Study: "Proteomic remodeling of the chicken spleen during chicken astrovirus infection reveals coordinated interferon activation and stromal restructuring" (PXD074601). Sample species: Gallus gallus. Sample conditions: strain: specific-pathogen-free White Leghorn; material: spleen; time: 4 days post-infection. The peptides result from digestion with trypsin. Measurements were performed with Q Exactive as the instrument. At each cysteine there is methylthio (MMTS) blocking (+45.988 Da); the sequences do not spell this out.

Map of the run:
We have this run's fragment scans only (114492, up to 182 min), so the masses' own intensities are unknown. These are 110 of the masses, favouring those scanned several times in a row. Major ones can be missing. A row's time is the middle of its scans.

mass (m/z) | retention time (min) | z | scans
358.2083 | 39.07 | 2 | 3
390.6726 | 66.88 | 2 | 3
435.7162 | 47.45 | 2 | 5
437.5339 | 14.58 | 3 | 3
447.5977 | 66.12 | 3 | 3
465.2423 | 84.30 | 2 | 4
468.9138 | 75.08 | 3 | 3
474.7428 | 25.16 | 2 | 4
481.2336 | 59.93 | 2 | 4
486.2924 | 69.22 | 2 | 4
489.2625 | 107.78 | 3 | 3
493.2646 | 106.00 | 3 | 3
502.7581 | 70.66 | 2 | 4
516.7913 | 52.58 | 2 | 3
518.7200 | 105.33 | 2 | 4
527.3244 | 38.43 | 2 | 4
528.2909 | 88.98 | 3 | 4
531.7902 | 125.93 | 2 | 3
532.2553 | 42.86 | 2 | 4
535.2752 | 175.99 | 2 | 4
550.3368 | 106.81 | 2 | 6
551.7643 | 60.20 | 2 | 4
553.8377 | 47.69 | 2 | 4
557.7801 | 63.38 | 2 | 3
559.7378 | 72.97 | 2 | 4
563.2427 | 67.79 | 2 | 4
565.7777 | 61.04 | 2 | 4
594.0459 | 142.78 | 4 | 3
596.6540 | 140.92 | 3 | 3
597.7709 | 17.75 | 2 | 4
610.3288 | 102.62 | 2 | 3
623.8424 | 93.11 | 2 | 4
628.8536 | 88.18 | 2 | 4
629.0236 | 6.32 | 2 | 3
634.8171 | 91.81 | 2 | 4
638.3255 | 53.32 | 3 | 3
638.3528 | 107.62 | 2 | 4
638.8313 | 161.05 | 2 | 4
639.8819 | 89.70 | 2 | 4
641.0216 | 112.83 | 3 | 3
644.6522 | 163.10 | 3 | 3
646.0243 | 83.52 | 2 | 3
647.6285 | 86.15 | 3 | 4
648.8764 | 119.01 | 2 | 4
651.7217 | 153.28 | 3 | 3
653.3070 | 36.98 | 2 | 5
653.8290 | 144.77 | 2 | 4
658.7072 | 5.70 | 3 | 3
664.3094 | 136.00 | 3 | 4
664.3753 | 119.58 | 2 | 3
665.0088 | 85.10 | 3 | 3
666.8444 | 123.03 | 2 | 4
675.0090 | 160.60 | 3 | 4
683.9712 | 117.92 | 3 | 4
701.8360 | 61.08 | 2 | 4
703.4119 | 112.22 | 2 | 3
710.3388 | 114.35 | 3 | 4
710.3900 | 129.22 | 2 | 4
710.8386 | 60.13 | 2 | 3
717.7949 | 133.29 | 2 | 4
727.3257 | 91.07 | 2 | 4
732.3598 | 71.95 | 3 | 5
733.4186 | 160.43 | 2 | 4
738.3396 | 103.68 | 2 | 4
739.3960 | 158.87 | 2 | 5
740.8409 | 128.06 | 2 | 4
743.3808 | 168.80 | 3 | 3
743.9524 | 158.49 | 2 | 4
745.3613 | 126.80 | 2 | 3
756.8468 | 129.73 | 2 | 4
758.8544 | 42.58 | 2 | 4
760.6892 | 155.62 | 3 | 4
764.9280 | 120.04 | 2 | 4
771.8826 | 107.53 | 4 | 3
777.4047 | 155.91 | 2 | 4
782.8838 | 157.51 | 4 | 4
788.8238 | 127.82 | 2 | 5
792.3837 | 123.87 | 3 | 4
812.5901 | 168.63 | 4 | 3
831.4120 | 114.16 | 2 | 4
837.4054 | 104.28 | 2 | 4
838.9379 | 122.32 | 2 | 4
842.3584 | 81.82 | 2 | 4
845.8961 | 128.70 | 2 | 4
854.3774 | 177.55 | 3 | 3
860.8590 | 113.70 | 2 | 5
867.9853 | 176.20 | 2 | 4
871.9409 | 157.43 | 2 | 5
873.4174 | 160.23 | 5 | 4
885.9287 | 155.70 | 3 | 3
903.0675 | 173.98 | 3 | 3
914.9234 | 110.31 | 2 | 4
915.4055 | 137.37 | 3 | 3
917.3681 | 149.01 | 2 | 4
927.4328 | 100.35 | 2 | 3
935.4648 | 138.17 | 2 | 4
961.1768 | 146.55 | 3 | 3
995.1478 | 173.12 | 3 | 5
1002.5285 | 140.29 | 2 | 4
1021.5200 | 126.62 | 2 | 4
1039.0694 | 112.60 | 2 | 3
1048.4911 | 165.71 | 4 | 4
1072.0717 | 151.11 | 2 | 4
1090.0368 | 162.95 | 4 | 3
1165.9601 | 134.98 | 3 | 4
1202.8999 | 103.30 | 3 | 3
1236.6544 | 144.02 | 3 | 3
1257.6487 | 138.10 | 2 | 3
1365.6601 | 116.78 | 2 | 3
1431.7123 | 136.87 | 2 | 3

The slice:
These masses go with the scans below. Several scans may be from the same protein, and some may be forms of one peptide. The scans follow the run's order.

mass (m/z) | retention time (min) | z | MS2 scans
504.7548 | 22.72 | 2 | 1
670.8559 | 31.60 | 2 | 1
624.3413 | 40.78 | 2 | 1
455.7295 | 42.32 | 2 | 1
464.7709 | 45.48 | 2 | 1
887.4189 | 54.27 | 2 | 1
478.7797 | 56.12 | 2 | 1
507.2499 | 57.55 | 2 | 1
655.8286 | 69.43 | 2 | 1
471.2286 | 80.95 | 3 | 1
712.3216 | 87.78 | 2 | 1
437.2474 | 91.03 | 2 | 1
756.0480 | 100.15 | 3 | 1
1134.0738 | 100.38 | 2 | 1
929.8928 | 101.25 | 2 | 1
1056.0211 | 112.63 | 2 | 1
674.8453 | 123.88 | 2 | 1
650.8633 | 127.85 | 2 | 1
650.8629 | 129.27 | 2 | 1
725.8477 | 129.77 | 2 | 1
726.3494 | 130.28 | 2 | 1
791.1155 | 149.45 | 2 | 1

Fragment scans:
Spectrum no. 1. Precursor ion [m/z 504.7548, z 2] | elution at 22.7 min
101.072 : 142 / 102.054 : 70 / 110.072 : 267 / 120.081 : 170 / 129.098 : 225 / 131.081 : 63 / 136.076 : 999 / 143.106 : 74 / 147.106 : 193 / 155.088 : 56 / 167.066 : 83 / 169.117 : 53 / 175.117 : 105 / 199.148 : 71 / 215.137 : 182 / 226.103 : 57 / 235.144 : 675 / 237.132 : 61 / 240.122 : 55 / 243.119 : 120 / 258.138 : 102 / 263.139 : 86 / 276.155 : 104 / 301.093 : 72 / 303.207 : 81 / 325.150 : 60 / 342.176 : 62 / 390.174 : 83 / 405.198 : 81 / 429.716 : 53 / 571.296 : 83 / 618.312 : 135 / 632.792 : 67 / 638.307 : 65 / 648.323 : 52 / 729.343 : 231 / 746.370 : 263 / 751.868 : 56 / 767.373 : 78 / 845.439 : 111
Annotation: 276.155 = y2 +EK, 405.198 = y3 +E, 618.312 = y5 +NV, 746.370 = y6 +Q, 845.439 = y7 +V, 263.139 = b2 +YV, 729.343 = y6-NH3, 235.144 = a2, 342.176 = int VQN, 101.072 = Q immonium, 102.054 = E immonium, 136.076 = Y immonium
Potential peptides: {"YVQNVEEK": "85%", "another sequence or form": "15%"}

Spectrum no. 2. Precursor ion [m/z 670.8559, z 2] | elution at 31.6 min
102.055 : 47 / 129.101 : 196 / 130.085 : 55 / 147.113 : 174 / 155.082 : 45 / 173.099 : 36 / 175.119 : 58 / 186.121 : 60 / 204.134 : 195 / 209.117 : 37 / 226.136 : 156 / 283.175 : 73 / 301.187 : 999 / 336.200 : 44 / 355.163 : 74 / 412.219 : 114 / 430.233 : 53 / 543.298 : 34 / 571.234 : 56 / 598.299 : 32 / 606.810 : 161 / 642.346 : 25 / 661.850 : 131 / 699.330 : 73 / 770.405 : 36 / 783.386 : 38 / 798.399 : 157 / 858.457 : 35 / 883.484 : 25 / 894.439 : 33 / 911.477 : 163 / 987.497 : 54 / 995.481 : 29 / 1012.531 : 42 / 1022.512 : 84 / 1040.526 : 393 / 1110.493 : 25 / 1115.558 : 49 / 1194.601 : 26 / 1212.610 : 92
Annotation: 147.113 = y1 +K, 204.134 = y2 +G, 301.187 = y3 +P, 430.233 = y4 +E, 858.457 = y8, 987.497 = y9 +E, 1115.558 = y10 +Q, 1212.610 = y11 +P, 606.810 = y11^2, 699.330 = b6, 798.399 = b7 +V, 911.477 = b8 +L, 1040.526 = b9 +E, 1194.601 = b11 +PG, 129.101 = y1-H2O, 130.085 = y1-NH3, 283.175 = y3-H2O, 412.219 = y4-H2O, 598.299 = y11-NH3^2, 336.200 = b3-H2O, 1022.512 = b9-H2O, 770.405 = a7, 883.484 = a8, 1012.531 = a9, 661.850 = precursor-H2O^2, 155.082 = int PG, 355.163 = int PQE, 571.234 = int PQESE, 102.055 = E immonium
Potential peptides: {"KPQESEVLEPGK": "99%"}

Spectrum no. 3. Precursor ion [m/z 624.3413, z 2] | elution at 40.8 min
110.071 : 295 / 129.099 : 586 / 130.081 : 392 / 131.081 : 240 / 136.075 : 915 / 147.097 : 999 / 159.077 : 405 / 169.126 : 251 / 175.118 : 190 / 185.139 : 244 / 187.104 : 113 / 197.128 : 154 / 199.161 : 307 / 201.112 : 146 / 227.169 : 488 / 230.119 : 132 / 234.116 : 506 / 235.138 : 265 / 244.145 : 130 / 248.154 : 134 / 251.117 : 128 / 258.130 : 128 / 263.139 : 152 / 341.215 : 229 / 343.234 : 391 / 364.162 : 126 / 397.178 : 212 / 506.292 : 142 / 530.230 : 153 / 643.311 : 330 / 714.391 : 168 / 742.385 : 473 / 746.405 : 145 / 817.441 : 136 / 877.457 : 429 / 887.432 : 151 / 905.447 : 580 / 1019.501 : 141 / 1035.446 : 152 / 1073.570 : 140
Annotation: 343.234 = y3 +PVK, 506.292 = y4 +Y, 530.230 = b5, 643.311 = b6 +I, 742.385 = b7 +V, 905.447 = b8 +Y, 1073.570 = y10-H2O, 887.432 = b8-H2O, 244.145 = a2, 714.391 = a7, 136.075 = Y immonium
Potential peptides: {"RDGSNIVYPVK": "90%"}

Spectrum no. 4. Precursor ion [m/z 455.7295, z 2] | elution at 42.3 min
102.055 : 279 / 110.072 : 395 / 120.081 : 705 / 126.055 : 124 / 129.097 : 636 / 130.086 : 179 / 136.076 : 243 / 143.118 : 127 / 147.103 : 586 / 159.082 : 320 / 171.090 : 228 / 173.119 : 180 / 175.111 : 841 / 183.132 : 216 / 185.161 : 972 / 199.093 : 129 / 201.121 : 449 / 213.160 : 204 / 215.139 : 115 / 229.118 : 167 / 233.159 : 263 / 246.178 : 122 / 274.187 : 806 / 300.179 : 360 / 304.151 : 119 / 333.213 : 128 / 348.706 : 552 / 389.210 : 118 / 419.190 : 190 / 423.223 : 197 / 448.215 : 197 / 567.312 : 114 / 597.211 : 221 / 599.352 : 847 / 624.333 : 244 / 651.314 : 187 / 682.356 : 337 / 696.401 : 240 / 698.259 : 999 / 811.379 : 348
Annotation: 246.178 = y2 +VK, 333.213 = y3 +S, 567.312 = y5 +SF, 811.379 = y7 +ED, 229.118 = b2 +VE, 130.086 = y1-NH3, 201.121 = a2, 102.055 = E immonium, 120.081 = F immonium
Potential peptides: {"VEDSFSVK": "98%"}

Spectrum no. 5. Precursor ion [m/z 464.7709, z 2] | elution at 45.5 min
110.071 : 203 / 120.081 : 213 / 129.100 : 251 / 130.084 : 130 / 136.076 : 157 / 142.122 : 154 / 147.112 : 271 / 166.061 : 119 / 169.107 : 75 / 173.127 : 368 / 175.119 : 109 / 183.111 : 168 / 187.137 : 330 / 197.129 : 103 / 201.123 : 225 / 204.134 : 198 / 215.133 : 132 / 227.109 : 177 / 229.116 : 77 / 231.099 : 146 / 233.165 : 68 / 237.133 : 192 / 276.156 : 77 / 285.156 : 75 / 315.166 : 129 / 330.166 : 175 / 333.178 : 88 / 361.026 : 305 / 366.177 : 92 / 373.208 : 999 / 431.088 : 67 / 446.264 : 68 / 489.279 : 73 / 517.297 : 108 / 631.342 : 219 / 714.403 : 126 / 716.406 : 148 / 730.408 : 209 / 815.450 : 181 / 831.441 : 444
Annotation: 147.112 = y1 +K, 276.156 = y2 +E, 373.208 = y3 +P, 714.403 = y6 +EVI, 815.450 = y7 +T, 130.084 = y1-NH3, 197.129 = b2-H2O, 330.166 = int TEV
Potential peptides: {"ITEVIPEK": "99%"}
Another precursor seems to contribute: VTVNALEGK/2 at m/z 465.77, with 201.123 = b2, 204.134 = y2, 333.178 = y3, 446.264 = y4, 517.297 = y5, 631.342 = y6, 730.408 = y7

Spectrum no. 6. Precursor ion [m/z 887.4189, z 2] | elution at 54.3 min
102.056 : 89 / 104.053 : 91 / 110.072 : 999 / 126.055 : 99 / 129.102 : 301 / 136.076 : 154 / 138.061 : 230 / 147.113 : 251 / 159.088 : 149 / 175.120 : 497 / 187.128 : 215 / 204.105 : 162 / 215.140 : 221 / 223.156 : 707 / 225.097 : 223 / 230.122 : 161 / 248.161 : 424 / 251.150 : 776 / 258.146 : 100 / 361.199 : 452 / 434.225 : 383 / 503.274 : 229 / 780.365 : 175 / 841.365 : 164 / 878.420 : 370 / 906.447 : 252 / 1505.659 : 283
Annotation: 147.113 = y1 +K, 248.161 = y2 +T, 434.225 = y4 +GE, 906.447 = y8, 251.150 = b2 +HL, 780.365 = b7, 129.102 = y1-H2O, 1505.659 = y14-NH3, 361.199 = b3-H2O, 223.156 = a2, 102.056 = E immonium, 104.053 = M immonium, 110.072 = H immonium
Potential peptides: {"HLQQGSESPMMIGETK via the M+1 peak": "90%"}

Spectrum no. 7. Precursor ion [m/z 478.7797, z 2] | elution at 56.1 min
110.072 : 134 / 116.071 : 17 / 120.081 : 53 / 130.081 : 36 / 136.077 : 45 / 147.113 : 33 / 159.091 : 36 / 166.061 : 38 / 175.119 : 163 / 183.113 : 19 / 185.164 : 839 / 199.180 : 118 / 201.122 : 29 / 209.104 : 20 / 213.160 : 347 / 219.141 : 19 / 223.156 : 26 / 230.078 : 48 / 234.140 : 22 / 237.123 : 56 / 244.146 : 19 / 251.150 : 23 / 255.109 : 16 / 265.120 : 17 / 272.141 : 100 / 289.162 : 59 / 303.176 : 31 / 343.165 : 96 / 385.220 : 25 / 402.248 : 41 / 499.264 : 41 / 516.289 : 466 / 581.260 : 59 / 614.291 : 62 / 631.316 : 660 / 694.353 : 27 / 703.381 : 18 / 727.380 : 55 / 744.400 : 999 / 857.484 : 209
Annotation: 175.119 = y1 +R, 289.162 = y2 +N, 402.248 = y3 +I, 516.289 = y4 +N, 631.316 = y5 +D, 744.400 = y6 +I, 857.484 = y7 +L, 213.160 = b2 +VL, 385.220 = y3-NH3, 499.264 = y4-NH3, 614.291 = y5-NH3, 727.380 = y6-NH3, 185.164 = a2, 230.078 = int DN
Potential peptides: {"VLIDNINR": "99%"}

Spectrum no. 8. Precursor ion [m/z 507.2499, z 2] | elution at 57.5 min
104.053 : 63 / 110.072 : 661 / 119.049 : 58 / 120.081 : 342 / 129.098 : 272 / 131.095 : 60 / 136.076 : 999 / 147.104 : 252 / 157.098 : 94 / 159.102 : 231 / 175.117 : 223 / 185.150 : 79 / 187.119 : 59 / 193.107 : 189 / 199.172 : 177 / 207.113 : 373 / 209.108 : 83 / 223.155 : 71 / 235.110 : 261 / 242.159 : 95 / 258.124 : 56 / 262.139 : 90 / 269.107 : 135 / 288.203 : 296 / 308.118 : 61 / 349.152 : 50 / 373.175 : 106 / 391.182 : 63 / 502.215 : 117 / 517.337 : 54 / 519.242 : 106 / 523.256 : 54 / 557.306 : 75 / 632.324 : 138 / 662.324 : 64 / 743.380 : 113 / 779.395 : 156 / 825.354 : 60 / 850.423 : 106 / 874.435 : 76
Annotation: 262.139 = y2 +DK, 391.182 = y3 +E, 519.242 = y4 +Q, 632.324 = y5 +I, 779.395 = y6 +F, 850.423 = y7 +A, 235.110 = b2 +YA, 373.175 = y3-H2O, 502.215 = y4-NH3, 207.113 = a2, 120.081 = F immonium, 136.076 = Y immonium
Potential peptides: {"YAFIQEDK": "99%"}

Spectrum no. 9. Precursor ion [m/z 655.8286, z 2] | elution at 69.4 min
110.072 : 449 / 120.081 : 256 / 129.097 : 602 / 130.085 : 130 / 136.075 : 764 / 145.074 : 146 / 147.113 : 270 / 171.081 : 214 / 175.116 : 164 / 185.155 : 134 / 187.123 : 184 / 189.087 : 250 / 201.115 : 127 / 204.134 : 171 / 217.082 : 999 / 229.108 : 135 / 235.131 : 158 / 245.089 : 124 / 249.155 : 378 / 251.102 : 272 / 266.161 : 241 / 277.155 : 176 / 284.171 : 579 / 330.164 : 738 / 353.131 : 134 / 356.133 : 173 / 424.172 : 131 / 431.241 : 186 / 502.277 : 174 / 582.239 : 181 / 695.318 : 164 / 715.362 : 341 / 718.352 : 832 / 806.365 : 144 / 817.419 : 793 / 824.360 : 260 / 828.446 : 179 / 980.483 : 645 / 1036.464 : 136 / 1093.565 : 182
Annotation: 147.113 = y1 +K, 284.171 = y2 +H, 431.241 = y3 +F, 502.277 = y4 +A, 718.352 = y6 +SE, 817.419 = y7 +V, 980.483 = y8 +Y, 1093.565 = y9 +L, 217.082 = b2 +TD, 330.164 = b3 +L, 130.085 = y1-NH3, 266.161 = y2-H2O, 189.087 = a2, 277.155 = int LY, 110.072 = H immonium, 120.081 = F immonium, 136.075 = Y immonium
Potential peptides: {"TDLYVSEAFHK via the M+1 peak": "99%"}

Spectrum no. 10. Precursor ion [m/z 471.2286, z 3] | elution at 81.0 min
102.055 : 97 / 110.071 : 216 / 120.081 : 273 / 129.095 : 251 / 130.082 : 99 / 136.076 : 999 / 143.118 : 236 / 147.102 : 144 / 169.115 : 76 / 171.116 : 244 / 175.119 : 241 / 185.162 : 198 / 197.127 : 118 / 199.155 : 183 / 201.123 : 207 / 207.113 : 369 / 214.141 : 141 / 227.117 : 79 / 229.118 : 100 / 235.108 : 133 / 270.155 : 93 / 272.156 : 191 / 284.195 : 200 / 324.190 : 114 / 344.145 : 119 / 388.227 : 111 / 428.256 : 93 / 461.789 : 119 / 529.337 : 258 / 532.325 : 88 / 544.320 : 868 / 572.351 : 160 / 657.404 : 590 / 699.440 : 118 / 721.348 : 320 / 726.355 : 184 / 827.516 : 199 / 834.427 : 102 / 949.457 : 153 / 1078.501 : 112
Annotation: 175.119 = y1 +R, 572.351 = y5, 721.348 = y6 +C, 834.427 = y7 +I, 949.457 = y8 +D, 1078.501 = y9 +E, 235.108 = b2 +YA, 207.113 = a2, 344.145 = int VED, 102.055 = E immonium, 136.076 = Y immonium
Potential peptides: {"YAVEDICTAKPR": "99%"}

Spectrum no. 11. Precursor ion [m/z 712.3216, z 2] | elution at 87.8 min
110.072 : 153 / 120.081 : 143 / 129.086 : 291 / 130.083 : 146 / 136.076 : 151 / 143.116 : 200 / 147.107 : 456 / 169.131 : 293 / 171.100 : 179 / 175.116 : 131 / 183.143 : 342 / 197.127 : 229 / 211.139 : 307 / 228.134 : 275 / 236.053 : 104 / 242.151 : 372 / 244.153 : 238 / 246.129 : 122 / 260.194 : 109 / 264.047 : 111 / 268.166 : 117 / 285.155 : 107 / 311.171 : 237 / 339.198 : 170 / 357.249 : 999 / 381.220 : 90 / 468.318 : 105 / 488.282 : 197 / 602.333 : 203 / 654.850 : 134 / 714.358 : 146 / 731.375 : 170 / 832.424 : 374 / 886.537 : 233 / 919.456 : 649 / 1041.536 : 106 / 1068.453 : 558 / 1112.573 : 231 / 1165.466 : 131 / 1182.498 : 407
Annotation: 260.194 = y2 +IK, 357.249 = y3 +P, 602.333 = y5 +NM, 731.375 = y6 +E, 832.424 = y7 +T, 919.456 = y8 +S, 1068.453 = y9 +C, 1182.498 = y10 +N, 242.151 = b3 +AGL, 714.358 = y6-NH3, 1165.466 = y10-NH3, 228.134 = int LN, 236.053 = int NC-CO, 264.047 = int NC, 285.155 = int GLN
Potential peptides: {"AGLNCSTENMPIK": "99%"}

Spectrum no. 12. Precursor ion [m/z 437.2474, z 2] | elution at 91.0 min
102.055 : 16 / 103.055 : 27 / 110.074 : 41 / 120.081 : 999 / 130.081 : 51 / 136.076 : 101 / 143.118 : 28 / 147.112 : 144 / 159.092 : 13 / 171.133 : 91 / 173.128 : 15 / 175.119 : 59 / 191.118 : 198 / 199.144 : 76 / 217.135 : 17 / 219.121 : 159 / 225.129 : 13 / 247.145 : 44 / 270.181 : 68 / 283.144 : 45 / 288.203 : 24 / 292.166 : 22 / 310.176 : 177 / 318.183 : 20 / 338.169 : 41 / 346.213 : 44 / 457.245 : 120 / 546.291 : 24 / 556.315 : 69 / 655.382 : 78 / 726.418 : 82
Annotation: 147.112 = y1 +K, 310.176 = y2 +Y, 457.245 = y3 +F, 556.315 = y4 +V, 655.382 = y5 +V, 726.418 = y6 +A, 318.183 = b3 +FAV, 292.166 = y2-H2O, 191.118 = a2, 199.144 = int VV, 247.145 = int VF, 270.181 = int AVV, 346.213 = int VVF, 120.081 = F immonium, 136.076 = Y immonium
Potential peptides: {"FAVVFYK": "99%"}

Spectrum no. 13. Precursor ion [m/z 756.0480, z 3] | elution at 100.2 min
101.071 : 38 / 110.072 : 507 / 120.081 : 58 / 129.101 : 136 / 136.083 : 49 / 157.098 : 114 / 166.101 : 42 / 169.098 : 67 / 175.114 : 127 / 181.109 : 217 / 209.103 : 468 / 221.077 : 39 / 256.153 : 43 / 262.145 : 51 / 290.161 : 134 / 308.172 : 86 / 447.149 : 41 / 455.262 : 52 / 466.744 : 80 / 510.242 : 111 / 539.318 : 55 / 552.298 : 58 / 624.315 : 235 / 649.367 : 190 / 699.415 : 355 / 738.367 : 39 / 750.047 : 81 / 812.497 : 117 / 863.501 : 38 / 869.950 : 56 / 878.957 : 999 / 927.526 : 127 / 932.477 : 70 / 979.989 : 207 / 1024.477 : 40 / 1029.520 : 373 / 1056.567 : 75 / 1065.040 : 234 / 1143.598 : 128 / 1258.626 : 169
Annotation: 932.477 = y7, 466.744 = y7^2, 624.315 = y10^2 +SLD, 738.367 = y12^2 +LD, 878.957 = y15^2 +PAI, 979.989 = y17^2 +SD, 1029.520 = y18^2 +V, 1065.040 = y19^2 +A, 209.103 = b2 +HA, 308.172 = b3 +V, 869.950 = y15-H2O^2, 290.161 = b3-H2O, 181.109 = a2, 750.047 = precursor-H2O^3, 169.098 = int PA, 110.072 = H immonium
Potential peptides: {"HAVSDPAILDSLDLTEEERR": "90%"}

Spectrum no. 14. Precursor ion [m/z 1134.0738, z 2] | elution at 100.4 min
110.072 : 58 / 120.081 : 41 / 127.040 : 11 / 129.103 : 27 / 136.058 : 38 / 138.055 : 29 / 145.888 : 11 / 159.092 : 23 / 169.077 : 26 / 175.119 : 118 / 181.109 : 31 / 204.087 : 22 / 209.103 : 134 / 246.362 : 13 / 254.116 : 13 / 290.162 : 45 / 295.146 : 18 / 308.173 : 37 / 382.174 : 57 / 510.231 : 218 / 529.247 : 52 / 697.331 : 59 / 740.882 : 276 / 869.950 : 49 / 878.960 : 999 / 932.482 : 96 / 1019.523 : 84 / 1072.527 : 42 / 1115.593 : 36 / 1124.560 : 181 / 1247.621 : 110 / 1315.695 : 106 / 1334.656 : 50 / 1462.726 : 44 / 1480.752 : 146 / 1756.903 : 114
Annotation: 175.119 = y1 +R, 932.482 = y7, 1247.621 = y10 +SLD, 1756.903 = y15, 878.960 = y15^2, 209.103 = b2 +HA, 308.173 = b3 +V, 510.231 = b5 +SD, 1019.523 = b10, 1334.656 = b13 +SLD, 869.950 = y15-H2O^2, 290.162 = b3-H2O, 181.109 = a2, 1124.560 = precursor-H2O^2, 110.072 = H immonium
Potential peptides: {"HAVSDPAILDSLDLTEEERR via the M+1 peak": "90%"}

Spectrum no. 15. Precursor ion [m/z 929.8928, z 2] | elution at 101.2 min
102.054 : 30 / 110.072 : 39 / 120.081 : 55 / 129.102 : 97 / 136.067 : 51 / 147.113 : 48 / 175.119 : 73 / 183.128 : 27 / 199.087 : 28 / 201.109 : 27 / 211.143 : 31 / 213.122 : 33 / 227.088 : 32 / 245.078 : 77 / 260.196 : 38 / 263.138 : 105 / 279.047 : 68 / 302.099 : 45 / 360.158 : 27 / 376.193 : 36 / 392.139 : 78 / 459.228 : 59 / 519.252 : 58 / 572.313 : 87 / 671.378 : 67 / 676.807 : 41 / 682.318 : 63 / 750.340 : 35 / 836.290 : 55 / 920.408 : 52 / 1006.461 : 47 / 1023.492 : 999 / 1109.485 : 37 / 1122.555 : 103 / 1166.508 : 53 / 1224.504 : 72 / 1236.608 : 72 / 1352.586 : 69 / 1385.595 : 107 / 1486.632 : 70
Annotation: 175.119 = y1 +R, 519.252 = y4 +QES, 682.318 = y5 +Y, 1023.492 = y8 +PIM, 1122.555 = y9 +V, 1236.608 = y10 +N, 1385.595 = y11 +C, 1486.632 = y12 +T, 836.290 = b8, 1006.461 = y8-NH3, 211.143 = int PI, 302.099 = int N[Deamidated]GE, 102.054 = E immonium
Potential peptides: {"AN[Deamidated]GETCNVPIMYQESR": "90%"}

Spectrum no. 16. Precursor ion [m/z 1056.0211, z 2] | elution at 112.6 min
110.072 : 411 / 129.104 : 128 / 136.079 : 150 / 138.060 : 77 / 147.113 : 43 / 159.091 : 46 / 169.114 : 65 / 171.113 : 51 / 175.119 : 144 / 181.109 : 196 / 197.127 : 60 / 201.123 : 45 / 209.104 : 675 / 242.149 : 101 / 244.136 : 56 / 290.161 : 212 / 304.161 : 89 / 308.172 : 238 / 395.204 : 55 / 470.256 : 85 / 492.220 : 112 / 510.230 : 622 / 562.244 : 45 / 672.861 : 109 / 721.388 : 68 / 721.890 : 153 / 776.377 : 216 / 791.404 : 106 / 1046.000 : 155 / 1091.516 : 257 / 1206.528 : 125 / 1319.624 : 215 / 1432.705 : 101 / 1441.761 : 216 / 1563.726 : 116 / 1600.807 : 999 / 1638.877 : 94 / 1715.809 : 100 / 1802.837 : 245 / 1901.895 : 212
Annotation: 175.119 = y1 +R, 304.161 = y2 +E, 562.244 = y4 +EE, 776.377 = y6 +LT, 1091.516 = y9 +SLD, 1206.528 = y10 +D, 1319.624 = y11 +L, 1432.705 = y12 +I, 1600.807 = y14 +PA, 1715.809 = y15 +D, 1802.837 = y16 +S, 209.104 = b2 +HA, 308.172 = b3 +V, 395.204 = b4 +S, 510.230 = b5 +D, 791.404 = b8 +PAI, 290.161 = b3-H2O, 492.220 = b5-H2O, 181.109 = a2, 171.113 = int AV, 201.123 = int SL, 110.072 = H immonium
Potential peptides: {"HAVSDPAILDSLDLTEEER via the M+1 peak": "99%"}

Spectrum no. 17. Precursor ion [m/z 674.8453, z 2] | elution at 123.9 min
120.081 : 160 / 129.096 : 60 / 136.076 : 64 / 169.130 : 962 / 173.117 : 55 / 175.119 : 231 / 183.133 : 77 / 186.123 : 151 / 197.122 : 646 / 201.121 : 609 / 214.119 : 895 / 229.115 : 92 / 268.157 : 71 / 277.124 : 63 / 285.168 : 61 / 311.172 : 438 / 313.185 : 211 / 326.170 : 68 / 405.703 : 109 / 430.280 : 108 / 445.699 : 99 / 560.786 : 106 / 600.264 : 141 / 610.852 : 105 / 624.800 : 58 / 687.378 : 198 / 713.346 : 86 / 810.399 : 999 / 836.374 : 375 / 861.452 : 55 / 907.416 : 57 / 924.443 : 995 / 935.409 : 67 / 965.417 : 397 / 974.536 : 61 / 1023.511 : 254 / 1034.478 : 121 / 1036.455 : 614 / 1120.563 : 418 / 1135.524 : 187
Annotation: 175.119 = y1 +R, 600.264 = y4 +CIY, 713.346 = y5 +I, 810.399 = y6 +P, 405.703 = y6^2, 924.443 = y7 +N, 1023.511 = y8 +V, 1120.563 = y9 +P, 560.786 = y9^2, 229.115 = b2 +DI, 326.170 = b3 +P, 907.416 = y7-NH3, 201.121 = a2, 311.172 = int PVN, 136.076 = Y immonium
Potential peptides: {"DIPVNPICIYR": "90%"}
Another precursor seems to contribute: VNVAECGAEALAR/2 at m/z 674.82, with 214.119 = b2, 313.185 = b3, 430.280 = y4, 687.378 = y7, 836.374 = y8, 965.417 = y9, 1036.455 = y10, 1135.524 = y11

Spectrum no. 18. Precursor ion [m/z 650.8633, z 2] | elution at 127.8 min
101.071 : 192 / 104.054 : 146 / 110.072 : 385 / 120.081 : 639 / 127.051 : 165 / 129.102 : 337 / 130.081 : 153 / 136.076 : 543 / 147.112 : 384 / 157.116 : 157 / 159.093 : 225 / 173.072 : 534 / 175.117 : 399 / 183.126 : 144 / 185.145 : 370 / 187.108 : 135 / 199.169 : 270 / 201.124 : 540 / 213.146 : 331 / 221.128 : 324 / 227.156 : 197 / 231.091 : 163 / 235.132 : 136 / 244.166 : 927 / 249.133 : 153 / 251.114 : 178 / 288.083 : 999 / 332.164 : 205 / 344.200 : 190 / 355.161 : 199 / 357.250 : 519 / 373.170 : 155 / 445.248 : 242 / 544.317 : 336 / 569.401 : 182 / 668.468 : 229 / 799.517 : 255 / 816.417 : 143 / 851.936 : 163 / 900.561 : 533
Annotation: 147.112 = y1 +K, 244.166 = y2 +P, 357.250 = y3 +L, 569.401 = y5 +LV, 668.468 = y6 +V, 799.517 = y7 +M, 900.561 = y8 +T, 288.083 = b3 +GDD, 129.102 = y1-H2O, 332.164 = int TMV, 344.200 = int MVL, 445.248 = int ITMV, 104.054 = M immonium
Potential peptides: {"GDDITMVLVLPK": "99%"}

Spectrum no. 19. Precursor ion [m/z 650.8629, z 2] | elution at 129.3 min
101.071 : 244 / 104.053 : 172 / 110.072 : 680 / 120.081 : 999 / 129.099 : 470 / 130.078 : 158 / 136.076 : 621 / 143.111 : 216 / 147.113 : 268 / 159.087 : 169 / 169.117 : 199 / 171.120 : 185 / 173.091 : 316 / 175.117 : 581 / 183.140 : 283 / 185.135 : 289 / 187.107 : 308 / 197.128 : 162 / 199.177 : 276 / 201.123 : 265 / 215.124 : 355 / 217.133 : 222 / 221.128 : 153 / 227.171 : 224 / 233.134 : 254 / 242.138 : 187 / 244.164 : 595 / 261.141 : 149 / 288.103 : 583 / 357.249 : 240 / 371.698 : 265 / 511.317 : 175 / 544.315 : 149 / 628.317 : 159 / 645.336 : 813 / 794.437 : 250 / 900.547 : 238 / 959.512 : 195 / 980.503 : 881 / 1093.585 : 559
The same precursor as scan 18. Shared peaks include that scan's y1, y2, y3 and y8.
Annotation: 147.113 = y1 +K, 244.164 = y2 +P, 357.249 = y3 +L, 900.547 = y8, 104.053 = M immonium
Potential peptides: {"GDDITMVLVLPK": "90%"}

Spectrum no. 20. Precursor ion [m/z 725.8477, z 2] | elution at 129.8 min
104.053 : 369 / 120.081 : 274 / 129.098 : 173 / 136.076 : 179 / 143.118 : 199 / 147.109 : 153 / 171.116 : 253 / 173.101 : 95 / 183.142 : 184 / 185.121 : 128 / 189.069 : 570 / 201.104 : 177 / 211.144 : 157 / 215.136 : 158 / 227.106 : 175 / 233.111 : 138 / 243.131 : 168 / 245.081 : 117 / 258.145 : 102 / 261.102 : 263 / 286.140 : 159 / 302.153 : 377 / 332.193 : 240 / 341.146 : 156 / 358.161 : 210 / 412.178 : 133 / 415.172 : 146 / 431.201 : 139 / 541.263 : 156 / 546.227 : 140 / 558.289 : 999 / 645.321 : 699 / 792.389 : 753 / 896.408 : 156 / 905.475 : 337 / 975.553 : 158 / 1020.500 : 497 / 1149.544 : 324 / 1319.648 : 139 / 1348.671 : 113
Annotation: 332.193 = y3 +NAK, 558.289 = y5 +PE, 645.321 = y6 +S, 792.389 = y7 +F, 905.475 = y8 +L, 1020.500 = y9 +D, 1149.544 = y10 +E, 1319.648 = y12 +GL, 189.069 = b2 +MG, 302.153 = b3 +L, 431.201 = b4 +E, 546.227 = b5 +D, 541.263 = y5-NH3, 341.146 = int PEN, 358.161 = int LED, 104.053 = M immonium, 120.081 = F immonium
Potential peptides: {"MGLEDLFSPENAK": "99%"}

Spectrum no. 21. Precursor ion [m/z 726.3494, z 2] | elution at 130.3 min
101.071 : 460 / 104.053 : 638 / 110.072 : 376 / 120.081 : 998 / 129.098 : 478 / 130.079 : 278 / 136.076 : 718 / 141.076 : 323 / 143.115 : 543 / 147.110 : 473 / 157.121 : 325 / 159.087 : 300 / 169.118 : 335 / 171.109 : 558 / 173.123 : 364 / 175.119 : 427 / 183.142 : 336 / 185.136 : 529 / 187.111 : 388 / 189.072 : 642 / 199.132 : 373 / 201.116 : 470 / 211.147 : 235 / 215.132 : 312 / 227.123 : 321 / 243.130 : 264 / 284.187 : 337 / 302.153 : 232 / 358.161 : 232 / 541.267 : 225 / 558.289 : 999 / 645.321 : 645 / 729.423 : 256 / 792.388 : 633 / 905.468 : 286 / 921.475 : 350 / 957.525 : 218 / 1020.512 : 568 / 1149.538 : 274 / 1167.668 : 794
Annotation: 147.110 = y1 +K, 558.289 = y5, 645.321 = y6 +S, 792.388 = y7 +F, 905.468 = y8 +L, 1020.512 = y9 +D, 1149.538 = y10 +E, 189.072 = b2 +MG, 302.153 = b3 +L, 541.267 = y5-NH3, 358.161 = int LED, 104.053 = M immonium, 120.081 = F immonium
Potential peptides: {"MGLEDLFSPENAK via the M+1 peak": "99%"}

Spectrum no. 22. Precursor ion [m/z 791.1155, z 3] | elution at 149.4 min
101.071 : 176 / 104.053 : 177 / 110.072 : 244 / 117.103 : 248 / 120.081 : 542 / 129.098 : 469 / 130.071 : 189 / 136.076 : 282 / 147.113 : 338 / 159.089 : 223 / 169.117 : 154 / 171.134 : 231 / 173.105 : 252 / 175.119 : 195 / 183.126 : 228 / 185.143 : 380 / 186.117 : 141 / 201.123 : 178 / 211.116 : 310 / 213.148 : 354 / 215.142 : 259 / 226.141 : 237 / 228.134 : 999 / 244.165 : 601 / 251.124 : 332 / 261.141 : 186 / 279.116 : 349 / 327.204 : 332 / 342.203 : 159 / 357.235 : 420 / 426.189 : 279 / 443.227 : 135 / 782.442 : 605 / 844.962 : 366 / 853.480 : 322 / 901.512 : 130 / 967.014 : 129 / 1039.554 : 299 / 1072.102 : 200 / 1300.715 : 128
Annotation: 147.113 = y1 +K, 244.165 = y2 +P, 1300.715 = y12, 844.962 = y15^2 +PYK, 901.512 = y16^2 +L, 1072.102 = y19^2 +VLE, 228.134 = b2 +VQ, 327.204 = b3 +V, 342.203 = int VLE, 101.071 = Q immonium, 104.053 = M immonium, 136.076 = Y immonium
Potential peptides: {"VQVLELPYKGDDITMVLVLPK via the M+1 peak": "90%"}

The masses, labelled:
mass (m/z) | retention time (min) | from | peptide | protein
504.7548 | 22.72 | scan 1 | YVQNVEEK | USP24
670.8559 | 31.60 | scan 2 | KPQESEVLEPGK | SERPINC1
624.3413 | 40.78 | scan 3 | RDGSNIVYPVK | DNAJB4
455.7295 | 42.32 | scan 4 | VEDSFSVK | SERPINC1
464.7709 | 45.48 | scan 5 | ITEVIPEK | SERPINC1
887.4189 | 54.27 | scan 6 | HLQQGSESPMMIGETK via the M+1 peak | USP24
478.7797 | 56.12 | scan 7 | VLIDNINR | EIF2S1
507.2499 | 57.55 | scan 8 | YAFIQEDK | SERPINC1
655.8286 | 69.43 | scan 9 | TDLYVSEAFHK via the M+1 peak | SERPINC1
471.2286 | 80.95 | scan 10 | YAVEDICTAKPR | SERPINC1
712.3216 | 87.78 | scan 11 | AGLNCSTENMPIK | EIF2S1
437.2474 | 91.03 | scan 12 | FAVVFYK | SERPINC1
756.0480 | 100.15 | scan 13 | HAVSDPAILDSLDLTEEERR | EIF2S1
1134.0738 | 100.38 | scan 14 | HAVSDPAILDSLDLTEEERR via the M+1 peak | EIF2S1
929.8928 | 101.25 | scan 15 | AN[Deamidated]GETCNVPIMYQESR | SERPINC1
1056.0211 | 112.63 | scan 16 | HAVSDPAILDSLDLTEEER via the M+1 peak | EIF2S1
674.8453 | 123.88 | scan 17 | DIPVNPICIYR | SERPINC1
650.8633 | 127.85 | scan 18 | GDDITMVLVLPK | SERPINC1
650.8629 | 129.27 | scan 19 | GDDITMVLVLPK | SERPINC1
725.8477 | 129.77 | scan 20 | MGLEDLFSPENAK | SERPINC1
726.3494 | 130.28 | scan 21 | MGLEDLFSPENAK via the M+1 peak | SERPINC1
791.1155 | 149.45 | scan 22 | VQVLELPYKGDDITMVLVLPK via the M+1 peak | SERPINC1

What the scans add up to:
- Scans 1 and 6: 2 peptides of Ubiquitin carboxyl-terminal hydrolase 24 (USP24, A0A8V0ZQ83). These scans cover residues 338-345 and 2589-2604 of its 2612 residues.
- Scans 2, 4, 5, 8, 9, 10, 12, 15, 17, 18, 19, 20, 21 and 22: 12 peptides of Antithrombin-III (SERPINC1, A0A8V0YCY1). These scans cover residues 20-42, 47-58, 79-85, 219-226, 263-278, 281-309, 347-354, 360-372 and 382-392 of its 473 residues.
- Scans 7, 11, 13, 14 and 16: 4 peptides of Eukaryotic translation initiation factor 2 subunit 1 (EIF2S1, Q5ZLX2). These scans cover residues 155-182 and 214-226 of its 315 residues.